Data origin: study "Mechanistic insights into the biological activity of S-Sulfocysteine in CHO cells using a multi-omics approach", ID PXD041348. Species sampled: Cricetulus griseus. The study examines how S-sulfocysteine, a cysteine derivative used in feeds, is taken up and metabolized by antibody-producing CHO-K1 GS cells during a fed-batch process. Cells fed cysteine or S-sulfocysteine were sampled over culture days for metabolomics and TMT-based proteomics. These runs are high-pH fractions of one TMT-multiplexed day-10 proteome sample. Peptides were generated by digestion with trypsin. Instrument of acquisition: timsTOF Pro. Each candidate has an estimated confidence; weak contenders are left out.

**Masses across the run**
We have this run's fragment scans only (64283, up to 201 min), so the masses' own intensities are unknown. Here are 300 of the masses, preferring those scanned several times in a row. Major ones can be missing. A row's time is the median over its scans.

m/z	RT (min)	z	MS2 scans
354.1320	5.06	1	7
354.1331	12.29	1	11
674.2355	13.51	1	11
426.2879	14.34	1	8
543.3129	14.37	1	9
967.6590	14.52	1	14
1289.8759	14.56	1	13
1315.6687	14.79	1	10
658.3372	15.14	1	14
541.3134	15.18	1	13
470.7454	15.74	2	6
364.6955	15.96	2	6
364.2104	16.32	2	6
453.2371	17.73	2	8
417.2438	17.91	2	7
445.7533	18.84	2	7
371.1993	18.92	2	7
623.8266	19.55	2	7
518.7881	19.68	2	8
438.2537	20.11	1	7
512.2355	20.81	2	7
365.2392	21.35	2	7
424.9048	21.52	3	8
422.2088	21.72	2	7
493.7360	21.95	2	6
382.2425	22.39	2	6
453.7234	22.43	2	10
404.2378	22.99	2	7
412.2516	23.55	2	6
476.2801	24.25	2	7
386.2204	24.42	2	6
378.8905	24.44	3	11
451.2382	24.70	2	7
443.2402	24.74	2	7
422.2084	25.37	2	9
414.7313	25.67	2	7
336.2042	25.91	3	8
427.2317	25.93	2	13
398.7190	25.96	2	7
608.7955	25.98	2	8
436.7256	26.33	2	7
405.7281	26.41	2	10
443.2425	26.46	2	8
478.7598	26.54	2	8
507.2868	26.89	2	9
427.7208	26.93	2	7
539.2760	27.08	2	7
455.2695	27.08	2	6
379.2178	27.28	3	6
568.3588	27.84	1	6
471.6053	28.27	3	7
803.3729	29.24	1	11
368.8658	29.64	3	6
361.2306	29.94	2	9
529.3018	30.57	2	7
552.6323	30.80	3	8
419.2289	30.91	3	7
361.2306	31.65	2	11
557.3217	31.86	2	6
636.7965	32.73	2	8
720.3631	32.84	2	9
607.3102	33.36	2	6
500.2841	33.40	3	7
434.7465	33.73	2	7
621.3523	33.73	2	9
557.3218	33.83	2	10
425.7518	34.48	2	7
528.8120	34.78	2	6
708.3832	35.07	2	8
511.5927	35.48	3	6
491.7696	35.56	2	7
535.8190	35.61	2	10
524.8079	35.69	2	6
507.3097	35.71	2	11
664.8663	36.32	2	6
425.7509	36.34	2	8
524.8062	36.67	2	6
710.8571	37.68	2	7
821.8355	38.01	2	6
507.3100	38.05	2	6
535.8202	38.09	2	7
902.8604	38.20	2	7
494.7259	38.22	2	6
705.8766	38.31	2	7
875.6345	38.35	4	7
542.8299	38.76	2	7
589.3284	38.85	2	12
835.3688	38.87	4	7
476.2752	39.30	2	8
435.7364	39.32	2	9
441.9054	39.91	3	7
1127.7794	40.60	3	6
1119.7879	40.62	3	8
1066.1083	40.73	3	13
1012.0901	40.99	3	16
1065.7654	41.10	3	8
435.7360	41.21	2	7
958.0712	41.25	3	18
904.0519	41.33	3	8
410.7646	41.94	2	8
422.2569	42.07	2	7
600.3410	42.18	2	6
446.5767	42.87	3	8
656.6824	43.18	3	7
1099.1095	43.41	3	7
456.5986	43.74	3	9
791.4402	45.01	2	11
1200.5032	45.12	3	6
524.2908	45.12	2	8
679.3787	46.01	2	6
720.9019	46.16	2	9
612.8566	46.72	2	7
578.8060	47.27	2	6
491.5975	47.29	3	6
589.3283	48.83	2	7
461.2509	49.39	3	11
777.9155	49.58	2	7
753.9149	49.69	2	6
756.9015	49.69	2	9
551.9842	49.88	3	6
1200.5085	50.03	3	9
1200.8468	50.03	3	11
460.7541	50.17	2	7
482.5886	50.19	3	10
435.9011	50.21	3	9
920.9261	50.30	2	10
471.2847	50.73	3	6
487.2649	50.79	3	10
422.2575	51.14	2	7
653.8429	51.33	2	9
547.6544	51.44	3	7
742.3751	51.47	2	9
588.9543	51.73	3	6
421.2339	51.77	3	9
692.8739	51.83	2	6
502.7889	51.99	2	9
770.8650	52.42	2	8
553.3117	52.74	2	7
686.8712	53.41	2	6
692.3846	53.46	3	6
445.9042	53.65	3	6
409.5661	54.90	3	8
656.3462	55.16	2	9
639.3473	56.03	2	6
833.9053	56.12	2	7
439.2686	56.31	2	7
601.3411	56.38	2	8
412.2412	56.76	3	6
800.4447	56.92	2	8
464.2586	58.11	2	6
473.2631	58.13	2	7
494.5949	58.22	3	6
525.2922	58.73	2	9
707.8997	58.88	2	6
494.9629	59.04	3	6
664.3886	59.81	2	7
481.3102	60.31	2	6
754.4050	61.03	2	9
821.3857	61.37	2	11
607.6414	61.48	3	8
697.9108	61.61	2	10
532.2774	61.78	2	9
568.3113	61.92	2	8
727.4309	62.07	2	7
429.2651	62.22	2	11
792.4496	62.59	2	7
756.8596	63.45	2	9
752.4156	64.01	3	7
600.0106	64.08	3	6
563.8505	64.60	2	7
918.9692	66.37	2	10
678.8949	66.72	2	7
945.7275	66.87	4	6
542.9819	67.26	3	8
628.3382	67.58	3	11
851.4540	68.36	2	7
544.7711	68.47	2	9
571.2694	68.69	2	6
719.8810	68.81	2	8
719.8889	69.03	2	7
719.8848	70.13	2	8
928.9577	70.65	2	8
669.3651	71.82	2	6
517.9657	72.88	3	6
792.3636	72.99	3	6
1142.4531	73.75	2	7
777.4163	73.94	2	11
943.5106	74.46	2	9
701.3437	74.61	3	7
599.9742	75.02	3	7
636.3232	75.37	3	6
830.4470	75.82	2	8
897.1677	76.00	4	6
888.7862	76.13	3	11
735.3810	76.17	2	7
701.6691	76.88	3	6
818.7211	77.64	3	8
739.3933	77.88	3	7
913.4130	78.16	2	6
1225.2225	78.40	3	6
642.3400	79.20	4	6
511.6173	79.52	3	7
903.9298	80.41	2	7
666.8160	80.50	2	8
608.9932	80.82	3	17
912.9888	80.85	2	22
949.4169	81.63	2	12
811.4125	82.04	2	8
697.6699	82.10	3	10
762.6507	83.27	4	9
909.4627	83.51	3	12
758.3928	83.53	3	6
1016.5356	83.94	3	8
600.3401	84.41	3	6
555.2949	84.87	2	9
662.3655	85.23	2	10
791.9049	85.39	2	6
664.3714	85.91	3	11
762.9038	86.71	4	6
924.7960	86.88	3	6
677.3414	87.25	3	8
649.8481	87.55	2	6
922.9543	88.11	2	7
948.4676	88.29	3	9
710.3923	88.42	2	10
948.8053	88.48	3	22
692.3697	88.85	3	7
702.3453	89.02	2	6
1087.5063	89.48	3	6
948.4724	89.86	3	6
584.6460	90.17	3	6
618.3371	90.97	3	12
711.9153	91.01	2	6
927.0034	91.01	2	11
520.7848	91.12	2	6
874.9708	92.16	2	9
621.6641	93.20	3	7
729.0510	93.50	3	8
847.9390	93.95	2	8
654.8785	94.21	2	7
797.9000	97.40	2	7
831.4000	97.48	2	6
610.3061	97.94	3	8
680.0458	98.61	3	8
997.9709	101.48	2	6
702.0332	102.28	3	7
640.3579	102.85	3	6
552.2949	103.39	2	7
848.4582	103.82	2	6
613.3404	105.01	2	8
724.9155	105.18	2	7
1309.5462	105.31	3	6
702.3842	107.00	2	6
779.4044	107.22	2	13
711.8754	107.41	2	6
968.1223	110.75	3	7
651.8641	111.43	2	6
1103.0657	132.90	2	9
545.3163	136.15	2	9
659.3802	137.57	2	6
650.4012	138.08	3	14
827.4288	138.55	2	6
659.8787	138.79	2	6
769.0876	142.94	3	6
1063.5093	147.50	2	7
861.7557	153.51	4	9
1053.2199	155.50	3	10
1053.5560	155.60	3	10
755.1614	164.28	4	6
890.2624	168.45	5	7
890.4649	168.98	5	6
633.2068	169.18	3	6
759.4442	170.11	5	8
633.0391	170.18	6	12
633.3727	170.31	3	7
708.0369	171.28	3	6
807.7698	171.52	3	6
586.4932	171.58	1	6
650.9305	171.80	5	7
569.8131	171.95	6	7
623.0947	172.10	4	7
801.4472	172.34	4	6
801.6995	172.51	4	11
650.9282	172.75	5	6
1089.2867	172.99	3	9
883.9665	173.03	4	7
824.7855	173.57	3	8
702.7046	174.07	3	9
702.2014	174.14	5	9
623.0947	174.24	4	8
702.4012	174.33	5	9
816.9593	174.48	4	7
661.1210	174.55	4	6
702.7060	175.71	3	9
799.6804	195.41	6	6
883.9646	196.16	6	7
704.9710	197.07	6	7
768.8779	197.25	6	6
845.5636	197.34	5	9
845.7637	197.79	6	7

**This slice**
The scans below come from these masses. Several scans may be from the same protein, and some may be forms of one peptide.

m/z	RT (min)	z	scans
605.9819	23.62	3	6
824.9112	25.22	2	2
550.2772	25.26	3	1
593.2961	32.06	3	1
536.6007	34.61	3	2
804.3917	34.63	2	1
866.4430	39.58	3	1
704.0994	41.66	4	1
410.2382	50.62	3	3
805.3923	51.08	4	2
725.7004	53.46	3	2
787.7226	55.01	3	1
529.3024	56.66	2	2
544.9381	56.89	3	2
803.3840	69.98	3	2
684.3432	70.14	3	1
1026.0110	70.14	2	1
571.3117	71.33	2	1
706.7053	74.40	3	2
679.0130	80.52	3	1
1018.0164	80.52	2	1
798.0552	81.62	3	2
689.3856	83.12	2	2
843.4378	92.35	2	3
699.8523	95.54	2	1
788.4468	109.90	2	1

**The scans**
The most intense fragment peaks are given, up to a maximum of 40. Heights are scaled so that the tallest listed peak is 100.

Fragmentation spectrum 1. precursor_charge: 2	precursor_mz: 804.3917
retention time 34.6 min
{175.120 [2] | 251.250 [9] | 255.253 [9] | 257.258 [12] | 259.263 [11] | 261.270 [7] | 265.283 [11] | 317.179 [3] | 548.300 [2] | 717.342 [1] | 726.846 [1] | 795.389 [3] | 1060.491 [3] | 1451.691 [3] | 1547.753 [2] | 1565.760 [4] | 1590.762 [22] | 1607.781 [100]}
Sequence: [TMTpro]-QDNNWGREER, tentative
Identified fragments: y1 (175.12), y8 (1060.49), b2 (548.30), b9++ (717.34), prec-H2O++ (795.39), prec (1607.78)

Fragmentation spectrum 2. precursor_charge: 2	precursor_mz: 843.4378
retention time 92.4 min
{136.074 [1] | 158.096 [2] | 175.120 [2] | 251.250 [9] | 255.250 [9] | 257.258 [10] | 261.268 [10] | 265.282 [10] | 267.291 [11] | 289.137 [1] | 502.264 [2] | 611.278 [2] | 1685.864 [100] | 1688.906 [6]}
Sequence: [TMTpro]-TAELLQDEYSGR, tentative
Identified fragments: y1 (175.12), y5 (611.28), prec (1685.86), immonium Y (136.07)

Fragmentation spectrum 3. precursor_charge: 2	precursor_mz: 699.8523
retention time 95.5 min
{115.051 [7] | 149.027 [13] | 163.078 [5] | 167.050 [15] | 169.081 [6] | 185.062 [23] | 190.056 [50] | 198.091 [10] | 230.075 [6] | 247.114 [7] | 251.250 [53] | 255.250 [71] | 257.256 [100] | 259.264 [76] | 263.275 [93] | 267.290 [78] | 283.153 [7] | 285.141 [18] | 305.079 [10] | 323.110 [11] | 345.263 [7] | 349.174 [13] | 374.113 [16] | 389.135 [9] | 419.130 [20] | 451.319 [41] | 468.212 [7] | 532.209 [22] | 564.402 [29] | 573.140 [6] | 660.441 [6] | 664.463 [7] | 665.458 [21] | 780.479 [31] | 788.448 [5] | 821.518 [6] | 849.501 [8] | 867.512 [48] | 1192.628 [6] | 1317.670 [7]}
Sequence: [Acetyl]-M[Oxidation]DNLSDTLK[TMTpro], fairly confident
Identified fragments: y1 (451.32), y2 (564.40), y3 (665.46), y4 (780.48), y5 (867.51), b1 (190.06), b2 (305.08), b3 (419.13), b4 (532.21), y5-H2O (849.50), y8-NH3 (1192.63), b4-CH4SO (468.21)

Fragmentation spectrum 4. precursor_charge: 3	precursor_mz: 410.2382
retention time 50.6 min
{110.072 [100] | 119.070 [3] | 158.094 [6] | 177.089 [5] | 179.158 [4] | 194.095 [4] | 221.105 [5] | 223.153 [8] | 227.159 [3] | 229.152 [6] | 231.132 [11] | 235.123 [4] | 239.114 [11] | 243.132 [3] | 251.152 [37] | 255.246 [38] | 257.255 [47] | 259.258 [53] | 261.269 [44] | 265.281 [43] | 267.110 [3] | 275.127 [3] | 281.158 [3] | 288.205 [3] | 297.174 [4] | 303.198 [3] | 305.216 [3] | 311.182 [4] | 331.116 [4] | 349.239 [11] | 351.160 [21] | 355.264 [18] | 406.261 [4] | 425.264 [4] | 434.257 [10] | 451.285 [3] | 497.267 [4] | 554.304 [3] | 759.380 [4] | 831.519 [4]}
Sequence: [TMTpro]-EQLEHIR, fairly confident
Identified fragments: y2 (288.21), y3 (425.26), y4 (554.30), b1 (434.26), y1-NH3 (158.09), a1 (406.26), immonium H (110.07), intact tag (305.22)

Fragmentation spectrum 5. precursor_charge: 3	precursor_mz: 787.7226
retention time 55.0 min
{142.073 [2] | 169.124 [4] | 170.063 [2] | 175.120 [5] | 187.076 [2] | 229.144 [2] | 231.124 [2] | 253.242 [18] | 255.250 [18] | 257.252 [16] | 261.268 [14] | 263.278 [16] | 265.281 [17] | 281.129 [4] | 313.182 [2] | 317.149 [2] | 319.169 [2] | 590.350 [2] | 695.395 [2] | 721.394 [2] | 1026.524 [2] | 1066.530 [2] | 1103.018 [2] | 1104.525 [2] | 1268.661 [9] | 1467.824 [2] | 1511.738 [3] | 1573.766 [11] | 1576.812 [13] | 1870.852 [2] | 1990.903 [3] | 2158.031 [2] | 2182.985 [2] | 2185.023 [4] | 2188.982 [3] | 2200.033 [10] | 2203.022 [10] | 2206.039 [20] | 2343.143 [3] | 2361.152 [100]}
Sequence: [TMTpro]-GEVMEGADNQGAGEQGRPVR, fairly confident
Identified fragments: y1 (175.12), y10 (1026.52), y12 (1268.66), y15 (1511.74), y18 (1870.85), b3 (590.35), b4 (721.39), b17 (1990.90), y6-NH3 (695.40), prec (2361.15)

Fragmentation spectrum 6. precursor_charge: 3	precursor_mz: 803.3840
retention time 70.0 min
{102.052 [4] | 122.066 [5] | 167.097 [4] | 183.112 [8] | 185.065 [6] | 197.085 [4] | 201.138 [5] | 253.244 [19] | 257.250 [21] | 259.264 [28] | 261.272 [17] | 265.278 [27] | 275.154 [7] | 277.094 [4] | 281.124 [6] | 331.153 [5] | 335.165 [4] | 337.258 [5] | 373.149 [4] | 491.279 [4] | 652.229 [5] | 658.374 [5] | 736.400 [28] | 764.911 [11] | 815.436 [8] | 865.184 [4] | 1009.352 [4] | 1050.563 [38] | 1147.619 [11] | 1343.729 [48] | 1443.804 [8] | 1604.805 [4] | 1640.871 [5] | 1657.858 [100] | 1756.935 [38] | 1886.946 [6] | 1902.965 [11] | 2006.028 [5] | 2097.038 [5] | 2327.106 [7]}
Sequence: [TMTpro]-RPQYSNPPVQGEVM[Oxidation]EGADN, fairly confident
Identified fragments: y6 (652.23), b6 (1050.56), b7 (1147.62), b9 (1343.73), b10++ (736.40), b11++ (764.91), b12 (1657.86), b13 (1756.94), b14-NH3 (1886.95)

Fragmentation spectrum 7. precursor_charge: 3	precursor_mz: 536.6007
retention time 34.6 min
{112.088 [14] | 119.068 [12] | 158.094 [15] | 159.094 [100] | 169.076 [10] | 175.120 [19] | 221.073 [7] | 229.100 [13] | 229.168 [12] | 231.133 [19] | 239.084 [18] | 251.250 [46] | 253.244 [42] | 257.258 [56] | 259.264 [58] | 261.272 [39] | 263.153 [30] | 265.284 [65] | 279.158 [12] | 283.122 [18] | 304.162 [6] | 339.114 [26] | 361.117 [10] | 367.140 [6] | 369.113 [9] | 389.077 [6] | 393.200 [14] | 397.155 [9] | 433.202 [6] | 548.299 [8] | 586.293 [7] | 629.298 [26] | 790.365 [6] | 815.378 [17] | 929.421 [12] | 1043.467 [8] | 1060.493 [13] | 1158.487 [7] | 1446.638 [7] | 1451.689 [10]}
Sequence: [TMTpro]-QDNNWGREER, fairly confident
Identified fragments: y1 (175.12), y2 (304.16), y3 (433.20), y8 (1060.49), b2 (548.30), y1-NH3 (158.09), y5-NH3 (629.30), y6-NH3 (815.38), y7-NH3 (929.42), y8-NH3 (1043.47), y9-NH3 (1158.49), immonium R-NH3 (112.09), immonium W (159.09)

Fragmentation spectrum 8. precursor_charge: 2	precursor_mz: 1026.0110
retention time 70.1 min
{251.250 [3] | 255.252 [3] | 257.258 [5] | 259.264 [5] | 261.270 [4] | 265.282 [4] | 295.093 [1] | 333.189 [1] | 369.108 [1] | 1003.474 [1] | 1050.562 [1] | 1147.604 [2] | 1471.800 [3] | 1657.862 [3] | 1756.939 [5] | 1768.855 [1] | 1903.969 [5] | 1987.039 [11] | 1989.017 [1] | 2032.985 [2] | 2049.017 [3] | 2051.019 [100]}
Compared with scan 6, this peptide measures about 357.12 Da lighter. The peaks in common include scan 6's b6, b7, b12 and b13.
Sequence: [TMTpro]-RPQYSNPPVQGEVM[Oxidation]E, fairly confident
Identified fragments: y2 (295.09), b6 (1050.56), b7 (1147.60), b10 (1471.80), b12 (1657.86), b13 (1756.94), b14 (1903.97), prec (2051.02)

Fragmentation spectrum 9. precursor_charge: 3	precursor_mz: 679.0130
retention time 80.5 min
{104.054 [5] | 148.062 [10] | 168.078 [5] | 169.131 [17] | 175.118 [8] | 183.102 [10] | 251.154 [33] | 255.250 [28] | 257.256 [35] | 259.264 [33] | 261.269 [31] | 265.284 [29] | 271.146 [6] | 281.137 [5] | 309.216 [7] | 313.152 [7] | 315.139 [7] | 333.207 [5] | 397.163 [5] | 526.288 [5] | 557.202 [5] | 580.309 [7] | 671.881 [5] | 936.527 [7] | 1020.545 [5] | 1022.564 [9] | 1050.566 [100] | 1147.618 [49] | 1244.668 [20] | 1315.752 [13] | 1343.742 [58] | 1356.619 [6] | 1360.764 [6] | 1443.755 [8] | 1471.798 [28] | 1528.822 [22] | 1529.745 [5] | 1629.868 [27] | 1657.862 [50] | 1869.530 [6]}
Against scan 8, the neutral mass is about 15.99 Da lighter. The peaks in common include that scan's b6, b7, b10 and b12.
Sequence: [TMTpro]-RPQYSNPPVQGEVME, confident
Identified fragments: y1 (148.06), b5 (936.53), b6 (1050.57), b7 (1147.62), b8 (1244.67), b9 (1343.74), b10 (1471.80), b11 (1528.82), b12 (1657.86), a6 (1022.56), a9 (1315.75), a12 (1629.87), immonium M (104.05)

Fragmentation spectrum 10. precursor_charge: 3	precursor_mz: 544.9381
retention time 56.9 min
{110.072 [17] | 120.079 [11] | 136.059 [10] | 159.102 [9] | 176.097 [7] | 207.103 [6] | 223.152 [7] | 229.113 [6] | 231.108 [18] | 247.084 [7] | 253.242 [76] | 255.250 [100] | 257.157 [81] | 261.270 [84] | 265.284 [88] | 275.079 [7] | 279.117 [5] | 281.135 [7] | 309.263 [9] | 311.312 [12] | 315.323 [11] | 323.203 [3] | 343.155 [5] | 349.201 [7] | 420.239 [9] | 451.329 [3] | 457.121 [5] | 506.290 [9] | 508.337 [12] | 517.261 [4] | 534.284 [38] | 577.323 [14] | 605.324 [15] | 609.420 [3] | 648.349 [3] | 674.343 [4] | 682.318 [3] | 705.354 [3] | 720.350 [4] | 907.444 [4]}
Sequence: [TMTpro]-DNAC[Carbamidomethyl]NDMGK[TMTpro], fairly confident
Identified fragments: y2 (508.34), b1 (420.24), b2 (534.28), b3 (605.32), b2-NH3 (517.26), a2 (506.29), a3 (577.32)

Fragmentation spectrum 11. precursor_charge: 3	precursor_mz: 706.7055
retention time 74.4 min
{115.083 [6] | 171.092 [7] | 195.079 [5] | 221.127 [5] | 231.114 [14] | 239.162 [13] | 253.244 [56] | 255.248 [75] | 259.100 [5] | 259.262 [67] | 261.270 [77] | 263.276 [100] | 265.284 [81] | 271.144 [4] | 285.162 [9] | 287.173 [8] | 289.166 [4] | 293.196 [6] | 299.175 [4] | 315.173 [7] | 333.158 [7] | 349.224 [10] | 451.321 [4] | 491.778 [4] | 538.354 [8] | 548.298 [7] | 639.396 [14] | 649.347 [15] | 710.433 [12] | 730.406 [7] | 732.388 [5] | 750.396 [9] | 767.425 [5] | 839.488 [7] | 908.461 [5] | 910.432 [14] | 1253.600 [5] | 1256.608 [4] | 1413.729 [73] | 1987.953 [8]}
Sequence: [TMTpro]-QDTTC[Carbamidomethyl]IQQEATSK[TMTpro], fairly confident
Identified fragments: y1 (451.32), y2 (538.35), y3 (639.40), y4 (710.43), y5 (839.49), b2 (548.30), b3 (649.35), b4 (750.40), b5 (910.43), b4-H2O (732.39)

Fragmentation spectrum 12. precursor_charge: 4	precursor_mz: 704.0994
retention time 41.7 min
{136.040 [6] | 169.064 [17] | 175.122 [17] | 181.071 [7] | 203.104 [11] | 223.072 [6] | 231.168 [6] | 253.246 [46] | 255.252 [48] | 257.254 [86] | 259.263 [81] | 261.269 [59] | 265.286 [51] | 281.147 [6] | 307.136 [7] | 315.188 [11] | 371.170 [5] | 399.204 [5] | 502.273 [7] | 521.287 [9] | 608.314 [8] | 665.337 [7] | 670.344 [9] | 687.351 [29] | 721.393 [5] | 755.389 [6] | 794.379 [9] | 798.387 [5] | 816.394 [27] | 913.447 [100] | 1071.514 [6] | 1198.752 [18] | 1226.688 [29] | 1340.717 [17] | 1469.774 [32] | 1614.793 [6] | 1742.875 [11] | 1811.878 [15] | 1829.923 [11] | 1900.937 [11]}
Sequence: [TMTpro]-SESGEK[TMTpro]NEGSESAPEGQAQQR, confident
Identified fragments: y1 (175.12), y4 (502.27), y6 (687.35), y7 (816.39), y8 (913.45), y10 (1071.51), b2 (521.29), b3 (608.31), b4 (665.34), b5 (794.38), b6 (1226.69), b7 (1340.72), b8 (1469.77), b11 (1742.88), b12 (1829.92), b13 (1900.94), y7-H2O (798.39), b9-NH3++ (755.39), b12-H2O (1811.88)

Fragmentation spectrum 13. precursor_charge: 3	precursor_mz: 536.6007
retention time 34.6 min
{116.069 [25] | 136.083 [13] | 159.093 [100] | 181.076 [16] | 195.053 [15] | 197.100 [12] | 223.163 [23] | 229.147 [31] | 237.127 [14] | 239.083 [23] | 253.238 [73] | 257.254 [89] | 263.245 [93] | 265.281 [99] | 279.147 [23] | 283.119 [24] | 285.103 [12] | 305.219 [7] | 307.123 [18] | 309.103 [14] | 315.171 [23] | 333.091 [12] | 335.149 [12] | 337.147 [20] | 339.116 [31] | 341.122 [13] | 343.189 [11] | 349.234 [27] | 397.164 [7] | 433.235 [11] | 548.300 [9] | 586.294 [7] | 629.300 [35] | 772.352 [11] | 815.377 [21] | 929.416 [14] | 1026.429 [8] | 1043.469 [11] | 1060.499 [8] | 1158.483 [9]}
Sequence: [TMTpro]-QDNNWGREER, tentative
Identified fragments: y8 (1060.50), b2 (548.30), y5-NH3 (629.30), y6-NH3 (815.38), y7-NH3 (929.42), y8-NH3 (1043.47), y9-NH3 (1158.48), immonium W (159.09)

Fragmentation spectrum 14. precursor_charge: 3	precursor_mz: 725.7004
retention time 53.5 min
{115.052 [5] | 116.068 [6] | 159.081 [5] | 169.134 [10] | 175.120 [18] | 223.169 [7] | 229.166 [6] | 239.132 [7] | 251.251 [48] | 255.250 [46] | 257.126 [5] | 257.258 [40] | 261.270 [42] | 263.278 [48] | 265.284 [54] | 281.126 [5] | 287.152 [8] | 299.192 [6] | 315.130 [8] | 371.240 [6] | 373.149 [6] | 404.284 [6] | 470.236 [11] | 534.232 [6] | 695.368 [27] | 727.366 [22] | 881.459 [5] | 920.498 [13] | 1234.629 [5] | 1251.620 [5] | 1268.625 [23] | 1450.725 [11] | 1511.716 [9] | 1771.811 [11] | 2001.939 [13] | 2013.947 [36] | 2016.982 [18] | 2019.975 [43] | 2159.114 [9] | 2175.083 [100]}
Relative to scan 5, this peptide measures about 186.07 Da lighter. The peaks in common include scan 5's y1 and y15. Shifted by that mass: that scan's b3 to 404.28 (b1 here).
Sequence: [TMTpro]-VMEGADNQGAGEQGRPVR, leaning
Identified fragments: y1 (175.12), y3 (371.24), y12 (1268.63), y15 (1511.72), y17 (1771.81), b1 (404.28), y8-NH3 (881.46), y12-NH3 (1251.62), prec (2175.08)

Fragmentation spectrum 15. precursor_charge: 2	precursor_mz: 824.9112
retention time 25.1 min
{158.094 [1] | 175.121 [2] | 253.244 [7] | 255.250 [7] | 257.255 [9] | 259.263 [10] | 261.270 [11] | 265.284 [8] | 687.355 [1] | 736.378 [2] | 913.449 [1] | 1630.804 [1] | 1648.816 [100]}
Compared with scan 12, the neutral mass is about 1164.56 Da lighter. Shared peaks include scan 12's y1, y6 and y8. Moved by the same mass: scan 12's b13 to 736.38 (b5 here).
Sequence: [TMTpro]-GSESAPEGQAQQR, fairly confident
Identified fragments: y1 (175.12), y6 (687.36), y8 (913.45), b5 (736.38), y1-NH3 (158.09), prec (1648.82)

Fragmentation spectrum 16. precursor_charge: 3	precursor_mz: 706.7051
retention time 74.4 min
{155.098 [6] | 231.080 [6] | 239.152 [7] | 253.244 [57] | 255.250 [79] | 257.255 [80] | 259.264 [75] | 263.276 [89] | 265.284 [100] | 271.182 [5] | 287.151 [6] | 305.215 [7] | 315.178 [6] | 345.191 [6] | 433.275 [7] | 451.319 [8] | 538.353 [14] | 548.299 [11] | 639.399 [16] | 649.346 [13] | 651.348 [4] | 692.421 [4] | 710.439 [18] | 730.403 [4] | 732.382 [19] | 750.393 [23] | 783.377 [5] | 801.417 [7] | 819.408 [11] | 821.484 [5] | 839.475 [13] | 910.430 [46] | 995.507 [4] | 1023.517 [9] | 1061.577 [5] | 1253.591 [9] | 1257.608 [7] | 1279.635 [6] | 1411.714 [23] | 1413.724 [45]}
Same precursor as scan 11 and at about the same time. Shared peaks include scan 11's b3, b4, b5, y1, y2, y3, y4 and y5.
Sequence: [TMTpro]-QDTTC[Carbamidomethyl]IQQEATSK[TMTpro], confident
Identified fragments: y1 (451.32), y2 (538.35), y3 (639.40), y4 (710.44), y5 (839.48), b1 (433.28), b2 (548.30), b3 (649.35), b4 (750.39), b5 (910.43), b6 (1023.52), b8 (1279.64), y4-H2O (692.42), y5-H2O (821.48), b4-H2O (732.38), intact tag (305.22)

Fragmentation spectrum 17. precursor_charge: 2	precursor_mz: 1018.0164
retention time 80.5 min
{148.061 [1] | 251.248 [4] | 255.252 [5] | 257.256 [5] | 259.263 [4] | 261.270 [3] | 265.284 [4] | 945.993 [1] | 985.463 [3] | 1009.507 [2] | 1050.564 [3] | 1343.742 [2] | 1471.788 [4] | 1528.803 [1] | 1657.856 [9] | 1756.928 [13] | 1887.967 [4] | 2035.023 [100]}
Same neutral mass as scan 9, at another charge and at about the same time. Recurring here: that scan's b6, b9, b10, b11, b12 and y1.
Sequence: [TMTpro]-RPQYSNPPVQGEVME, confident
Identified fragments: y1 (148.06), y9 (985.46), b6 (1050.56), b9 (1343.74), b10 (1471.79), b11 (1528.80), b12 (1657.86), b13 (1756.93), b14 (1887.97), prec-NH3++ (1009.51), prec (2035.02)

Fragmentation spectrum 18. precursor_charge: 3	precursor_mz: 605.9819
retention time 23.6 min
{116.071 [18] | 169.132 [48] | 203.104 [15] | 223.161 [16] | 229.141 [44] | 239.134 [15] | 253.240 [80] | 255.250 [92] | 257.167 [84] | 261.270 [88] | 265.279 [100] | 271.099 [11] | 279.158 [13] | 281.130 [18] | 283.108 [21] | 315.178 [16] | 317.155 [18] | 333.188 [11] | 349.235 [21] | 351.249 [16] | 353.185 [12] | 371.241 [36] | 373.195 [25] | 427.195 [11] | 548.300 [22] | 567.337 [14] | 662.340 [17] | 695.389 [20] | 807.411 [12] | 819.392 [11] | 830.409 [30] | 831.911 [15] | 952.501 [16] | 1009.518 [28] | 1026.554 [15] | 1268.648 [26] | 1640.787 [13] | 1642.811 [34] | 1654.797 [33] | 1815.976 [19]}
Sequence: [TMTpro]-GADNQGAGEQGRPVR, leaning
Identified fragments: y3 (371.24), y10 (1026.55), y12 (1268.65), b3 (548.30), b4 (662.34), y5-NH3 (567.34), y6-NH3 (695.39), y9-NH3 (952.50), y10-NH3 (1009.52), b6-NH3 (830.41)

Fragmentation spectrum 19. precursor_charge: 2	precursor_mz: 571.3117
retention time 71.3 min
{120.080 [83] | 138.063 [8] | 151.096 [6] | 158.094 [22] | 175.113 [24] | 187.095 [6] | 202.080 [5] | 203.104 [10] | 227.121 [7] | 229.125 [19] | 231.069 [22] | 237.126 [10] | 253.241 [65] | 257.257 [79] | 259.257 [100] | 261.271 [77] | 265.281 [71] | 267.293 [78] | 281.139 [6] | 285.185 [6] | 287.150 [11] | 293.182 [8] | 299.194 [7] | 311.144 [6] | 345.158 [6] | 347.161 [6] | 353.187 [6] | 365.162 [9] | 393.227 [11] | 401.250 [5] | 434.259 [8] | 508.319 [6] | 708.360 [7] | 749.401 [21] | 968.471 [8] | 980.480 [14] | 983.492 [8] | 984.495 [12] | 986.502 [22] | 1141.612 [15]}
Sequence: [TMTpro]-EVTDFAR, leaning
Identified fragments: y3 (393.23), y6 (708.36), b1 (434.26), b4 (749.40), y1-NH3 (158.09), y2-NH3 (229.13), prec (1141.61), immonium F (120.08)

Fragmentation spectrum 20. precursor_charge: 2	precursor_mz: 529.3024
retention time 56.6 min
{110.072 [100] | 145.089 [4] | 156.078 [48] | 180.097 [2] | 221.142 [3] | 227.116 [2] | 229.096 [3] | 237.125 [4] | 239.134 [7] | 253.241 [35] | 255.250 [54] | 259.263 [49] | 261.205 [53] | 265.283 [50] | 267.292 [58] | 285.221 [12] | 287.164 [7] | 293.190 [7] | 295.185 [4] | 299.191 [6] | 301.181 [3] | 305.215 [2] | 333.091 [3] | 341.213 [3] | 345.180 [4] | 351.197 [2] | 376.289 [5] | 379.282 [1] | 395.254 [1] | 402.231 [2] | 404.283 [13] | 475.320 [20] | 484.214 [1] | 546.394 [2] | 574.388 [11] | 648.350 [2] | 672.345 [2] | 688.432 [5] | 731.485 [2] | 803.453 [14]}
Sequence: [TMTpro]-VAVNDVH, confident
Identified fragments: y1 (156.08), y4 (484.21), b1 (404.28), b2 (475.32), b3 (574.39), b4 (688.43), b5 (803.45), a1 (376.29), a3 (546.39), immonium H (110.07), intact tag (305.22)

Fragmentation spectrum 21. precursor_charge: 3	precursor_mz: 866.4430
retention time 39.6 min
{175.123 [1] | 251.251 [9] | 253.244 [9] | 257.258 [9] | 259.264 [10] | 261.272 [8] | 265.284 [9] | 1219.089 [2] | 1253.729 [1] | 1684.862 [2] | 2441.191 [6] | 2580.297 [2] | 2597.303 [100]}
Sequence: [TMTpro]-SGEK[TMTpro]NEGSESAPEGQAQQR, tentative
Identified fragments: b11 (1684.86), prec (2597.30)

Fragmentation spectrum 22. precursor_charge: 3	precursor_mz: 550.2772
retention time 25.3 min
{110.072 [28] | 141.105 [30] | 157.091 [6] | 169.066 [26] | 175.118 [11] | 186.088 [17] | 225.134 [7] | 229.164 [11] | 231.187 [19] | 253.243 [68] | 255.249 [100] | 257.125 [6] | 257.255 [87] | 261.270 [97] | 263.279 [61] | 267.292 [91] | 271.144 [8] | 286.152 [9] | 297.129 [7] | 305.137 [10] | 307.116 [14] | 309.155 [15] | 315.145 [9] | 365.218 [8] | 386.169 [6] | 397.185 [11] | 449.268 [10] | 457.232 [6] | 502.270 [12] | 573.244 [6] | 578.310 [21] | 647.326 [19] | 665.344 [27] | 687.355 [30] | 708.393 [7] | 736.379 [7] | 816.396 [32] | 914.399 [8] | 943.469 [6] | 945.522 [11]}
The same neutral mass as scan 15, at another charge and at about the same time. Recurring here: that scan's b5, y1 and y6.
Sequence: [TMTpro]-GSESAPEGQAQQR, confident
Identified fragments: y1 (175.12), y4 (502.27), y6 (687.36), y7 (816.40), y8++ (457.23), b2 (449.27), b3 (578.31), b4 (665.34), b5 (736.38), y2-NH3 (286.15), b4-H2O (647.33)

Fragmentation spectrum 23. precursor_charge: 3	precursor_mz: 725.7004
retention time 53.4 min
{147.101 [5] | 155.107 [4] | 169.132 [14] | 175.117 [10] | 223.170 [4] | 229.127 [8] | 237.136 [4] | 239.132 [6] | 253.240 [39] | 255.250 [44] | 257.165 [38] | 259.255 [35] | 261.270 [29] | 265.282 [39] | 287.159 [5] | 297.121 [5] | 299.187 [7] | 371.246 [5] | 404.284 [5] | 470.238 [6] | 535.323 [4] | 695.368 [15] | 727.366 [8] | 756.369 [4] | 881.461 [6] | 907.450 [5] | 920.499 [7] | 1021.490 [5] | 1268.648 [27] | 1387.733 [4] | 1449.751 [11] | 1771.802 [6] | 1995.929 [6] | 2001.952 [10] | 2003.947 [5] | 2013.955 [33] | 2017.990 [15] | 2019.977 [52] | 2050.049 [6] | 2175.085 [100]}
Compared with scan 5, this peptide measures about 186.07 Da lighter. The peaks in common include that scan's y1 and y12. Moved by the same mass: that scan's b3 to 404.28 (b1 here), b4 to 535.32 (b2 here).
Sequence: [TMTpro]-VMEGADNQGAGEQGRPVR, fairly confident
Identified fragments: y1 (175.12), y3 (371.25), y12 (1268.65), y15++ (756.37), y17 (1771.80), b1 (404.28), b2 (535.32), b6 (907.45), b7 (1021.49), y2-NH3 (257.17), y8-NH3 (881.46), prec (2175.09)

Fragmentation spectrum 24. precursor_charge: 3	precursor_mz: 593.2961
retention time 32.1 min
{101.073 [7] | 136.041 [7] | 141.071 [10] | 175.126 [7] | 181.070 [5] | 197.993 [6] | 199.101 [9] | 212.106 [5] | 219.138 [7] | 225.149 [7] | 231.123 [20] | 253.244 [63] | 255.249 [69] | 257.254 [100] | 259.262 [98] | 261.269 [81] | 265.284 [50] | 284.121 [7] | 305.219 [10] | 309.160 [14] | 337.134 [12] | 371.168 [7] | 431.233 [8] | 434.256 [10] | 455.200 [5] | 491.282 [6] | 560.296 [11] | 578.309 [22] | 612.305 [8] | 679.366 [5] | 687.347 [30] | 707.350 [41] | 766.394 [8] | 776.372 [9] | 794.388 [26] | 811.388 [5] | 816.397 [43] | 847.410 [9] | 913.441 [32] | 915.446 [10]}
Relative to scan 22, the neutral mass is about 129.06 Da heavier. Shared peaks include that scan's y6 and y7. Moved by the same mass: scan 22's b3 to 707.35 (b4 here), b4 to 794.39 (b5 here).
Sequence: [TMTpro]-EGSESAPEGQAQQR, fairly confident
Identified fragments: y3 (431.23), y6 (687.35), y7 (816.40), y8 (913.44), b1 (434.26), b2 (491.28), b3 (578.31), b4 (707.35), b5 (794.39), b3-H2O (560.30), b5-H2O (776.37), b6-H2O (847.41), internal-PEG (284.12)

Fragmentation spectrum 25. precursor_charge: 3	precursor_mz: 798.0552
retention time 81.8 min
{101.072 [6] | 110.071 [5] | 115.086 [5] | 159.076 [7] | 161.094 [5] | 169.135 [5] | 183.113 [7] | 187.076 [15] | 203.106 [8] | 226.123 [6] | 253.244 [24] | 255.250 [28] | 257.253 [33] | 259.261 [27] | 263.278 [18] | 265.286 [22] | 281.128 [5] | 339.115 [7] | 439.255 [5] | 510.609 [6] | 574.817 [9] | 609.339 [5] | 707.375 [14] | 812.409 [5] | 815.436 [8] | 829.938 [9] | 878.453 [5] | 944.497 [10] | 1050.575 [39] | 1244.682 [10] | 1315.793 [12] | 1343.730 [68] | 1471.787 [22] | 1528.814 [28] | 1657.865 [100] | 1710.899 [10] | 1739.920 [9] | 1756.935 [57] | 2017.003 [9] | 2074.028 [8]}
Relative to scan 6, the neutral mass is about 15.99 Da lighter. Shared peaks include scan 6's b6, b9, b12 and b13.
Sequence: [TMTpro]-RPQYSNPPVQGEVMEGADN, confident
Identified fragments: b6 (1050.58), b8 (1244.68), b9 (1343.73), b10 (1471.79), b11 (1528.81), b12 (1657.87), b13 (1756.94), b14++ (944.50), b15 (2017.00), b16 (2074.03), b13-NH3 (1739.92), immonium Q (101.07)

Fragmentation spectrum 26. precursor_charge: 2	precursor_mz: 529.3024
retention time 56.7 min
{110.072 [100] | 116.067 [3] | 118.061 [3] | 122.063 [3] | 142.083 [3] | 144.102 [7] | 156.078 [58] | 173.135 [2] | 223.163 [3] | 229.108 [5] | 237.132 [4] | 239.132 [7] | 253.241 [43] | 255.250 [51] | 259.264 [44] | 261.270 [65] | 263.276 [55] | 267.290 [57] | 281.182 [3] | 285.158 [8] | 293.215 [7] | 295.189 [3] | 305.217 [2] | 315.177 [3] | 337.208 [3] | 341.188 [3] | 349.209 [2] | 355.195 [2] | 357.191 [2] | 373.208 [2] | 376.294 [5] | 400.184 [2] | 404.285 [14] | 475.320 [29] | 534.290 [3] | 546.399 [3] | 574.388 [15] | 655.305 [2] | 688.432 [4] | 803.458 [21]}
The same precursor as scan 20 and at about the same time. Recurring here: that scan's b1, b2, b3, b4, b5 and y1.
Sequence: [TMTpro]-VAVNDVH, confident
Identified fragments: y1 (156.08), b1 (404.29), b2 (475.32), b3 (574.39), b4 (688.43), b5 (803.46), a3 (546.40), internal-AVN (285.16), internal-AVND (400.18), immonium H (110.07), intact tag (305.22)

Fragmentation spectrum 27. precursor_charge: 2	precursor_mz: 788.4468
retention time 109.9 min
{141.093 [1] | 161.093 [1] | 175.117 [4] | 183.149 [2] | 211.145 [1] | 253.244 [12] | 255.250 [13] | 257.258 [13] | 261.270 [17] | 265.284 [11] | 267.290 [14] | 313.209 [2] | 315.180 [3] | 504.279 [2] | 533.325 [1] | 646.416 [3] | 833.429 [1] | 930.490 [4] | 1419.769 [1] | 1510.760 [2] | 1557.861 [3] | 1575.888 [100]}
Sequence: [TMTpro]-EVIPITDSELR, fairly confident
Identified fragments: y1 (175.12), y4 (504.28), y7 (833.43), y8 (930.49), b2 (533.33), b3 (646.42), prec (1575.89)

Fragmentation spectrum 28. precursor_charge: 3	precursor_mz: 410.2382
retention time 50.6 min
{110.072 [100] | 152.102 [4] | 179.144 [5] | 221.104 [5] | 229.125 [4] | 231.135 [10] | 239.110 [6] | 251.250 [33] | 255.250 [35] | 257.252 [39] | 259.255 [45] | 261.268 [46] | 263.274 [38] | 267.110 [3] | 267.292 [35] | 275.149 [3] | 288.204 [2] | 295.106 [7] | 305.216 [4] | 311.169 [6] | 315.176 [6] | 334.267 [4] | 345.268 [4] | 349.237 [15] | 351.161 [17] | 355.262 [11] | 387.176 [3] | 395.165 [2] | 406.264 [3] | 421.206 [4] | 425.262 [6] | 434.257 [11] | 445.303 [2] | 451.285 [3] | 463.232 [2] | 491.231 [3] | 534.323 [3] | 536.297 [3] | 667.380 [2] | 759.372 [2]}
The same precursor as scan 4 and at about the same time. Shared peaks include that scan's b1, y2 and y3.
Sequence: [TMTpro]-EQLEHIR, fairly confident
Identified fragments: y2 (288.20), y3 (425.26), y5 (667.38), b1 (434.26), y4-H2O (536.30), a1 (406.26), a2 (534.32), immonium H (110.07), intact tag (305.22)

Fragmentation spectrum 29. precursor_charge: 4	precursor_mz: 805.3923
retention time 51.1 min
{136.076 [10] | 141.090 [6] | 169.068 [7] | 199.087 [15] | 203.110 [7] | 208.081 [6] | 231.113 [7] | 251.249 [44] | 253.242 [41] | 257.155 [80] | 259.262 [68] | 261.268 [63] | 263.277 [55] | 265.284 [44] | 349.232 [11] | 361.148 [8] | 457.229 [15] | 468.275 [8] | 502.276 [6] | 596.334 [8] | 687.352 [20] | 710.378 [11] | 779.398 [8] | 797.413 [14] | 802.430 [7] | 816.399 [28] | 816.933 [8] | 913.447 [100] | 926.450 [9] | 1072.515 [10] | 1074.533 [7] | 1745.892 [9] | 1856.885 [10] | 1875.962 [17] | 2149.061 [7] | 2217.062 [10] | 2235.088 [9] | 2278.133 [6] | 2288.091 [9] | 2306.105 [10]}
Relative to scan 12, this peptide measures about 405.17 Da heavier. Recurring here: scan 12's y4, y6, y7 and y8. Moved by the same mass: scan 12's b2 to 926.45 (b5 here), b7 to 1745.89 (b10 here), b12 to 2235.09 (b15 here), b13 to 2306.11 (b16 here).
Sequence: [TMTpro]-YQNSESGEK[TMTpro]NEGSESAPEGQAQQR, confident
Identified fragments: y4 (502.28), y6 (687.35), y7 (816.40), y8 (913.45), y8++ (457.23), y17 (2149.06), b1 (468.28), b2 (596.33), b3 (710.38), b4 (797.41), b5 (926.45), b10 (1745.89), b14++ (1074.53), b15 (2235.09), b16 (2306.11), b4-H2O (779.40), b15-H2O (2217.06), b16-H2O (2288.09), immonium Y (136.08)

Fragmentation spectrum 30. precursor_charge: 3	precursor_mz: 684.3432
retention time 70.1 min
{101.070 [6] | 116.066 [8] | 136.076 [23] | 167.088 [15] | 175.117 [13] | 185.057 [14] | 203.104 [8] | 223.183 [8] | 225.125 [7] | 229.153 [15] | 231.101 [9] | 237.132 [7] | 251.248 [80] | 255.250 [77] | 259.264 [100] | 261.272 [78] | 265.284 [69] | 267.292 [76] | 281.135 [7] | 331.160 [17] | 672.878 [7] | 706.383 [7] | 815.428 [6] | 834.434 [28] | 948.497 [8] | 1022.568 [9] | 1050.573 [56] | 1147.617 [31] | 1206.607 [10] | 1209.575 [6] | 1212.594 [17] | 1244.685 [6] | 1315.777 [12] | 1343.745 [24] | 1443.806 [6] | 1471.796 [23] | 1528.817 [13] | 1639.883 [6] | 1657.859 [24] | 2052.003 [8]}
Same neutral mass as scan 8, at another charge and at about the same time. The peaks in common include scan 8's b6, b7, b10 and b12.
Sequence: [TMTpro]-RPQYSNPPVQGEVM[Oxidation]E, confident
Identified fragments: b6 (1050.57), b7 (1147.62), b9 (1343.75), b10 (1471.80), b11 (1528.82), b12 (1657.86), a6 (1022.57), a10 (1443.81), immonium Q (101.07), immonium Y (136.08)

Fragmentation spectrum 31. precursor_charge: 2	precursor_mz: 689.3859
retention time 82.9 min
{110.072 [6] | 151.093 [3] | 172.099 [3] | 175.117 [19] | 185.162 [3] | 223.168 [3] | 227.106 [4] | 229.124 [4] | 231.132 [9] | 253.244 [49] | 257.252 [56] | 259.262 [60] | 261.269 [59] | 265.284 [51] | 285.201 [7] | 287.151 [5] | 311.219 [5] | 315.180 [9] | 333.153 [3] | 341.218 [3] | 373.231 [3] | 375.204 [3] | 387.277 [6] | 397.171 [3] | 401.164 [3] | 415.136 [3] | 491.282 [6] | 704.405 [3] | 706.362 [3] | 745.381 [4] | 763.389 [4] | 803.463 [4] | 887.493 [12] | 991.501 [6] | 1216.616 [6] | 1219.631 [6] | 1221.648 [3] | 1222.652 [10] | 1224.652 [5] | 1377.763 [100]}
Sequence: [TMTpro]-ADQSGLDVIR, leaning
Identified fragments: y1 (175.12), y3 (387.28), y8 (887.49), b2 (491.28), b4 (706.36), b5 (763.39), b7 (991.50), b5-H2O (745.38), prec (1377.76)

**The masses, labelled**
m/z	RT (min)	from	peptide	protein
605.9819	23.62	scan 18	[TMTpro]-GADNQGAGEQGRPVR (uncertain)	Ybx1, if the peptide is right
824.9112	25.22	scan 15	[TMTpro]-GSESAPEGQAQQR	Ybx1
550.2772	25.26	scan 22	[TMTpro]-GSESAPEGQAQQR	Ybx1
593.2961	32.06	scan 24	[TMTpro]-EGSESAPEGQAQQR	Ybx1
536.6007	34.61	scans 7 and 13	[TMTpro]-QDNNWGREER	Galectin (G3H7B3)
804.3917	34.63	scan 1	[TMTpro]-QDNNWGREER (uncertain)	Galectin (G3H7B3), if the peptide is right
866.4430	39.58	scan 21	[TMTpro]-SGEK[TMTpro]NEGSESAPEGQAQQR (uncertain)	Ybx1, if the peptide is right
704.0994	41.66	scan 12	[TMTpro]-SESGEK[TMTpro]NEGSESAPEGQAQQR	Ybx1
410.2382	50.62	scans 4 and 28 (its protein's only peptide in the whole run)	[TMTpro]-EQLEHIR	Csk (rests on one peptide)
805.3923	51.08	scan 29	[TMTpro]-YQNSESGEK[TMTpro]NEGSESAPEGQAQQR	Ybx1
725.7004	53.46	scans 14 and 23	[TMTpro]-VMEGADNQGAGEQGRPVR	Ybx1
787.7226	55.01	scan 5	[TMTpro]-GEVMEGADNQGAGEQGRPVR	Ybx1
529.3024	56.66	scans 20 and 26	[TMTpro]-VAVNDVH	Galectin (G3H7B3)
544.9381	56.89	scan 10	[TMTpro]-DNAC[Carbamidomethyl]NDMGK[TMTpro]	CUNH12orf57
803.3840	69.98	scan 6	[TMTpro]-RPQYSNPPVQGEVM[Oxidation]EGADN	Ybx1
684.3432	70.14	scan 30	[TMTpro]-RPQYSNPPVQGEVM[Oxidation]E	Ybx1
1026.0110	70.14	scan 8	[TMTpro]-RPQYSNPPVQGEVM[Oxidation]E	Ybx1
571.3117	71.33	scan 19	[TMTpro]-EVTDFAR (uncertain)	Mrpl43, if the peptide is right
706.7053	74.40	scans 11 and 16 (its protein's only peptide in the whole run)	[TMTpro]-QDTTC[Carbamidomethyl]IQQEATSK[TMTpro]	SLC35A1 (rests on one peptide)
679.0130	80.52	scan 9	[TMTpro]-RPQYSNPPVQGEVME	Ybx1
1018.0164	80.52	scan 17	[TMTpro]-RPQYSNPPVQGEVME	Ybx1
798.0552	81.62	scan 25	[TMTpro]-RPQYSNPPVQGEVMEGADN	Ybx1
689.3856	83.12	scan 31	[TMTpro]-ADQSGLDVIR (uncertain)	Mrpl43, if the peptide is right
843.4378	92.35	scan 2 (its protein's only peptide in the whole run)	[TMTpro]-TAELLQDEYSGR (uncertain)	Msto1, if the peptide is right (rests on one peptide)
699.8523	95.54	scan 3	[Acetyl]-M[Oxidation]DNLSDTLK[TMTpro]	Rap1gds1
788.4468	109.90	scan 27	[TMTpro]-EVIPITDSELR	Polynucleotide phosphorylase 1 (A0A061IPL2)

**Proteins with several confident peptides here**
- Scans 5, 6, 8, 9, 12, 15, 17, 22, 23, 24, 25, 29 and 30: 8 peptides of Y box protein 1 (Ybx1, A0A8C2LH34). These scans cover residues 160-183 and 203-232 of its 322 residues. Scans 14, 18 and 21 may belong here too.
- Scans 7, 20 and 26: 2 peptides of Galectin (I79_006244, G3H7B3). These scans cover residues 208-217 and 242-248 of its 281 residues. Scans 1 and 13 may belong here too.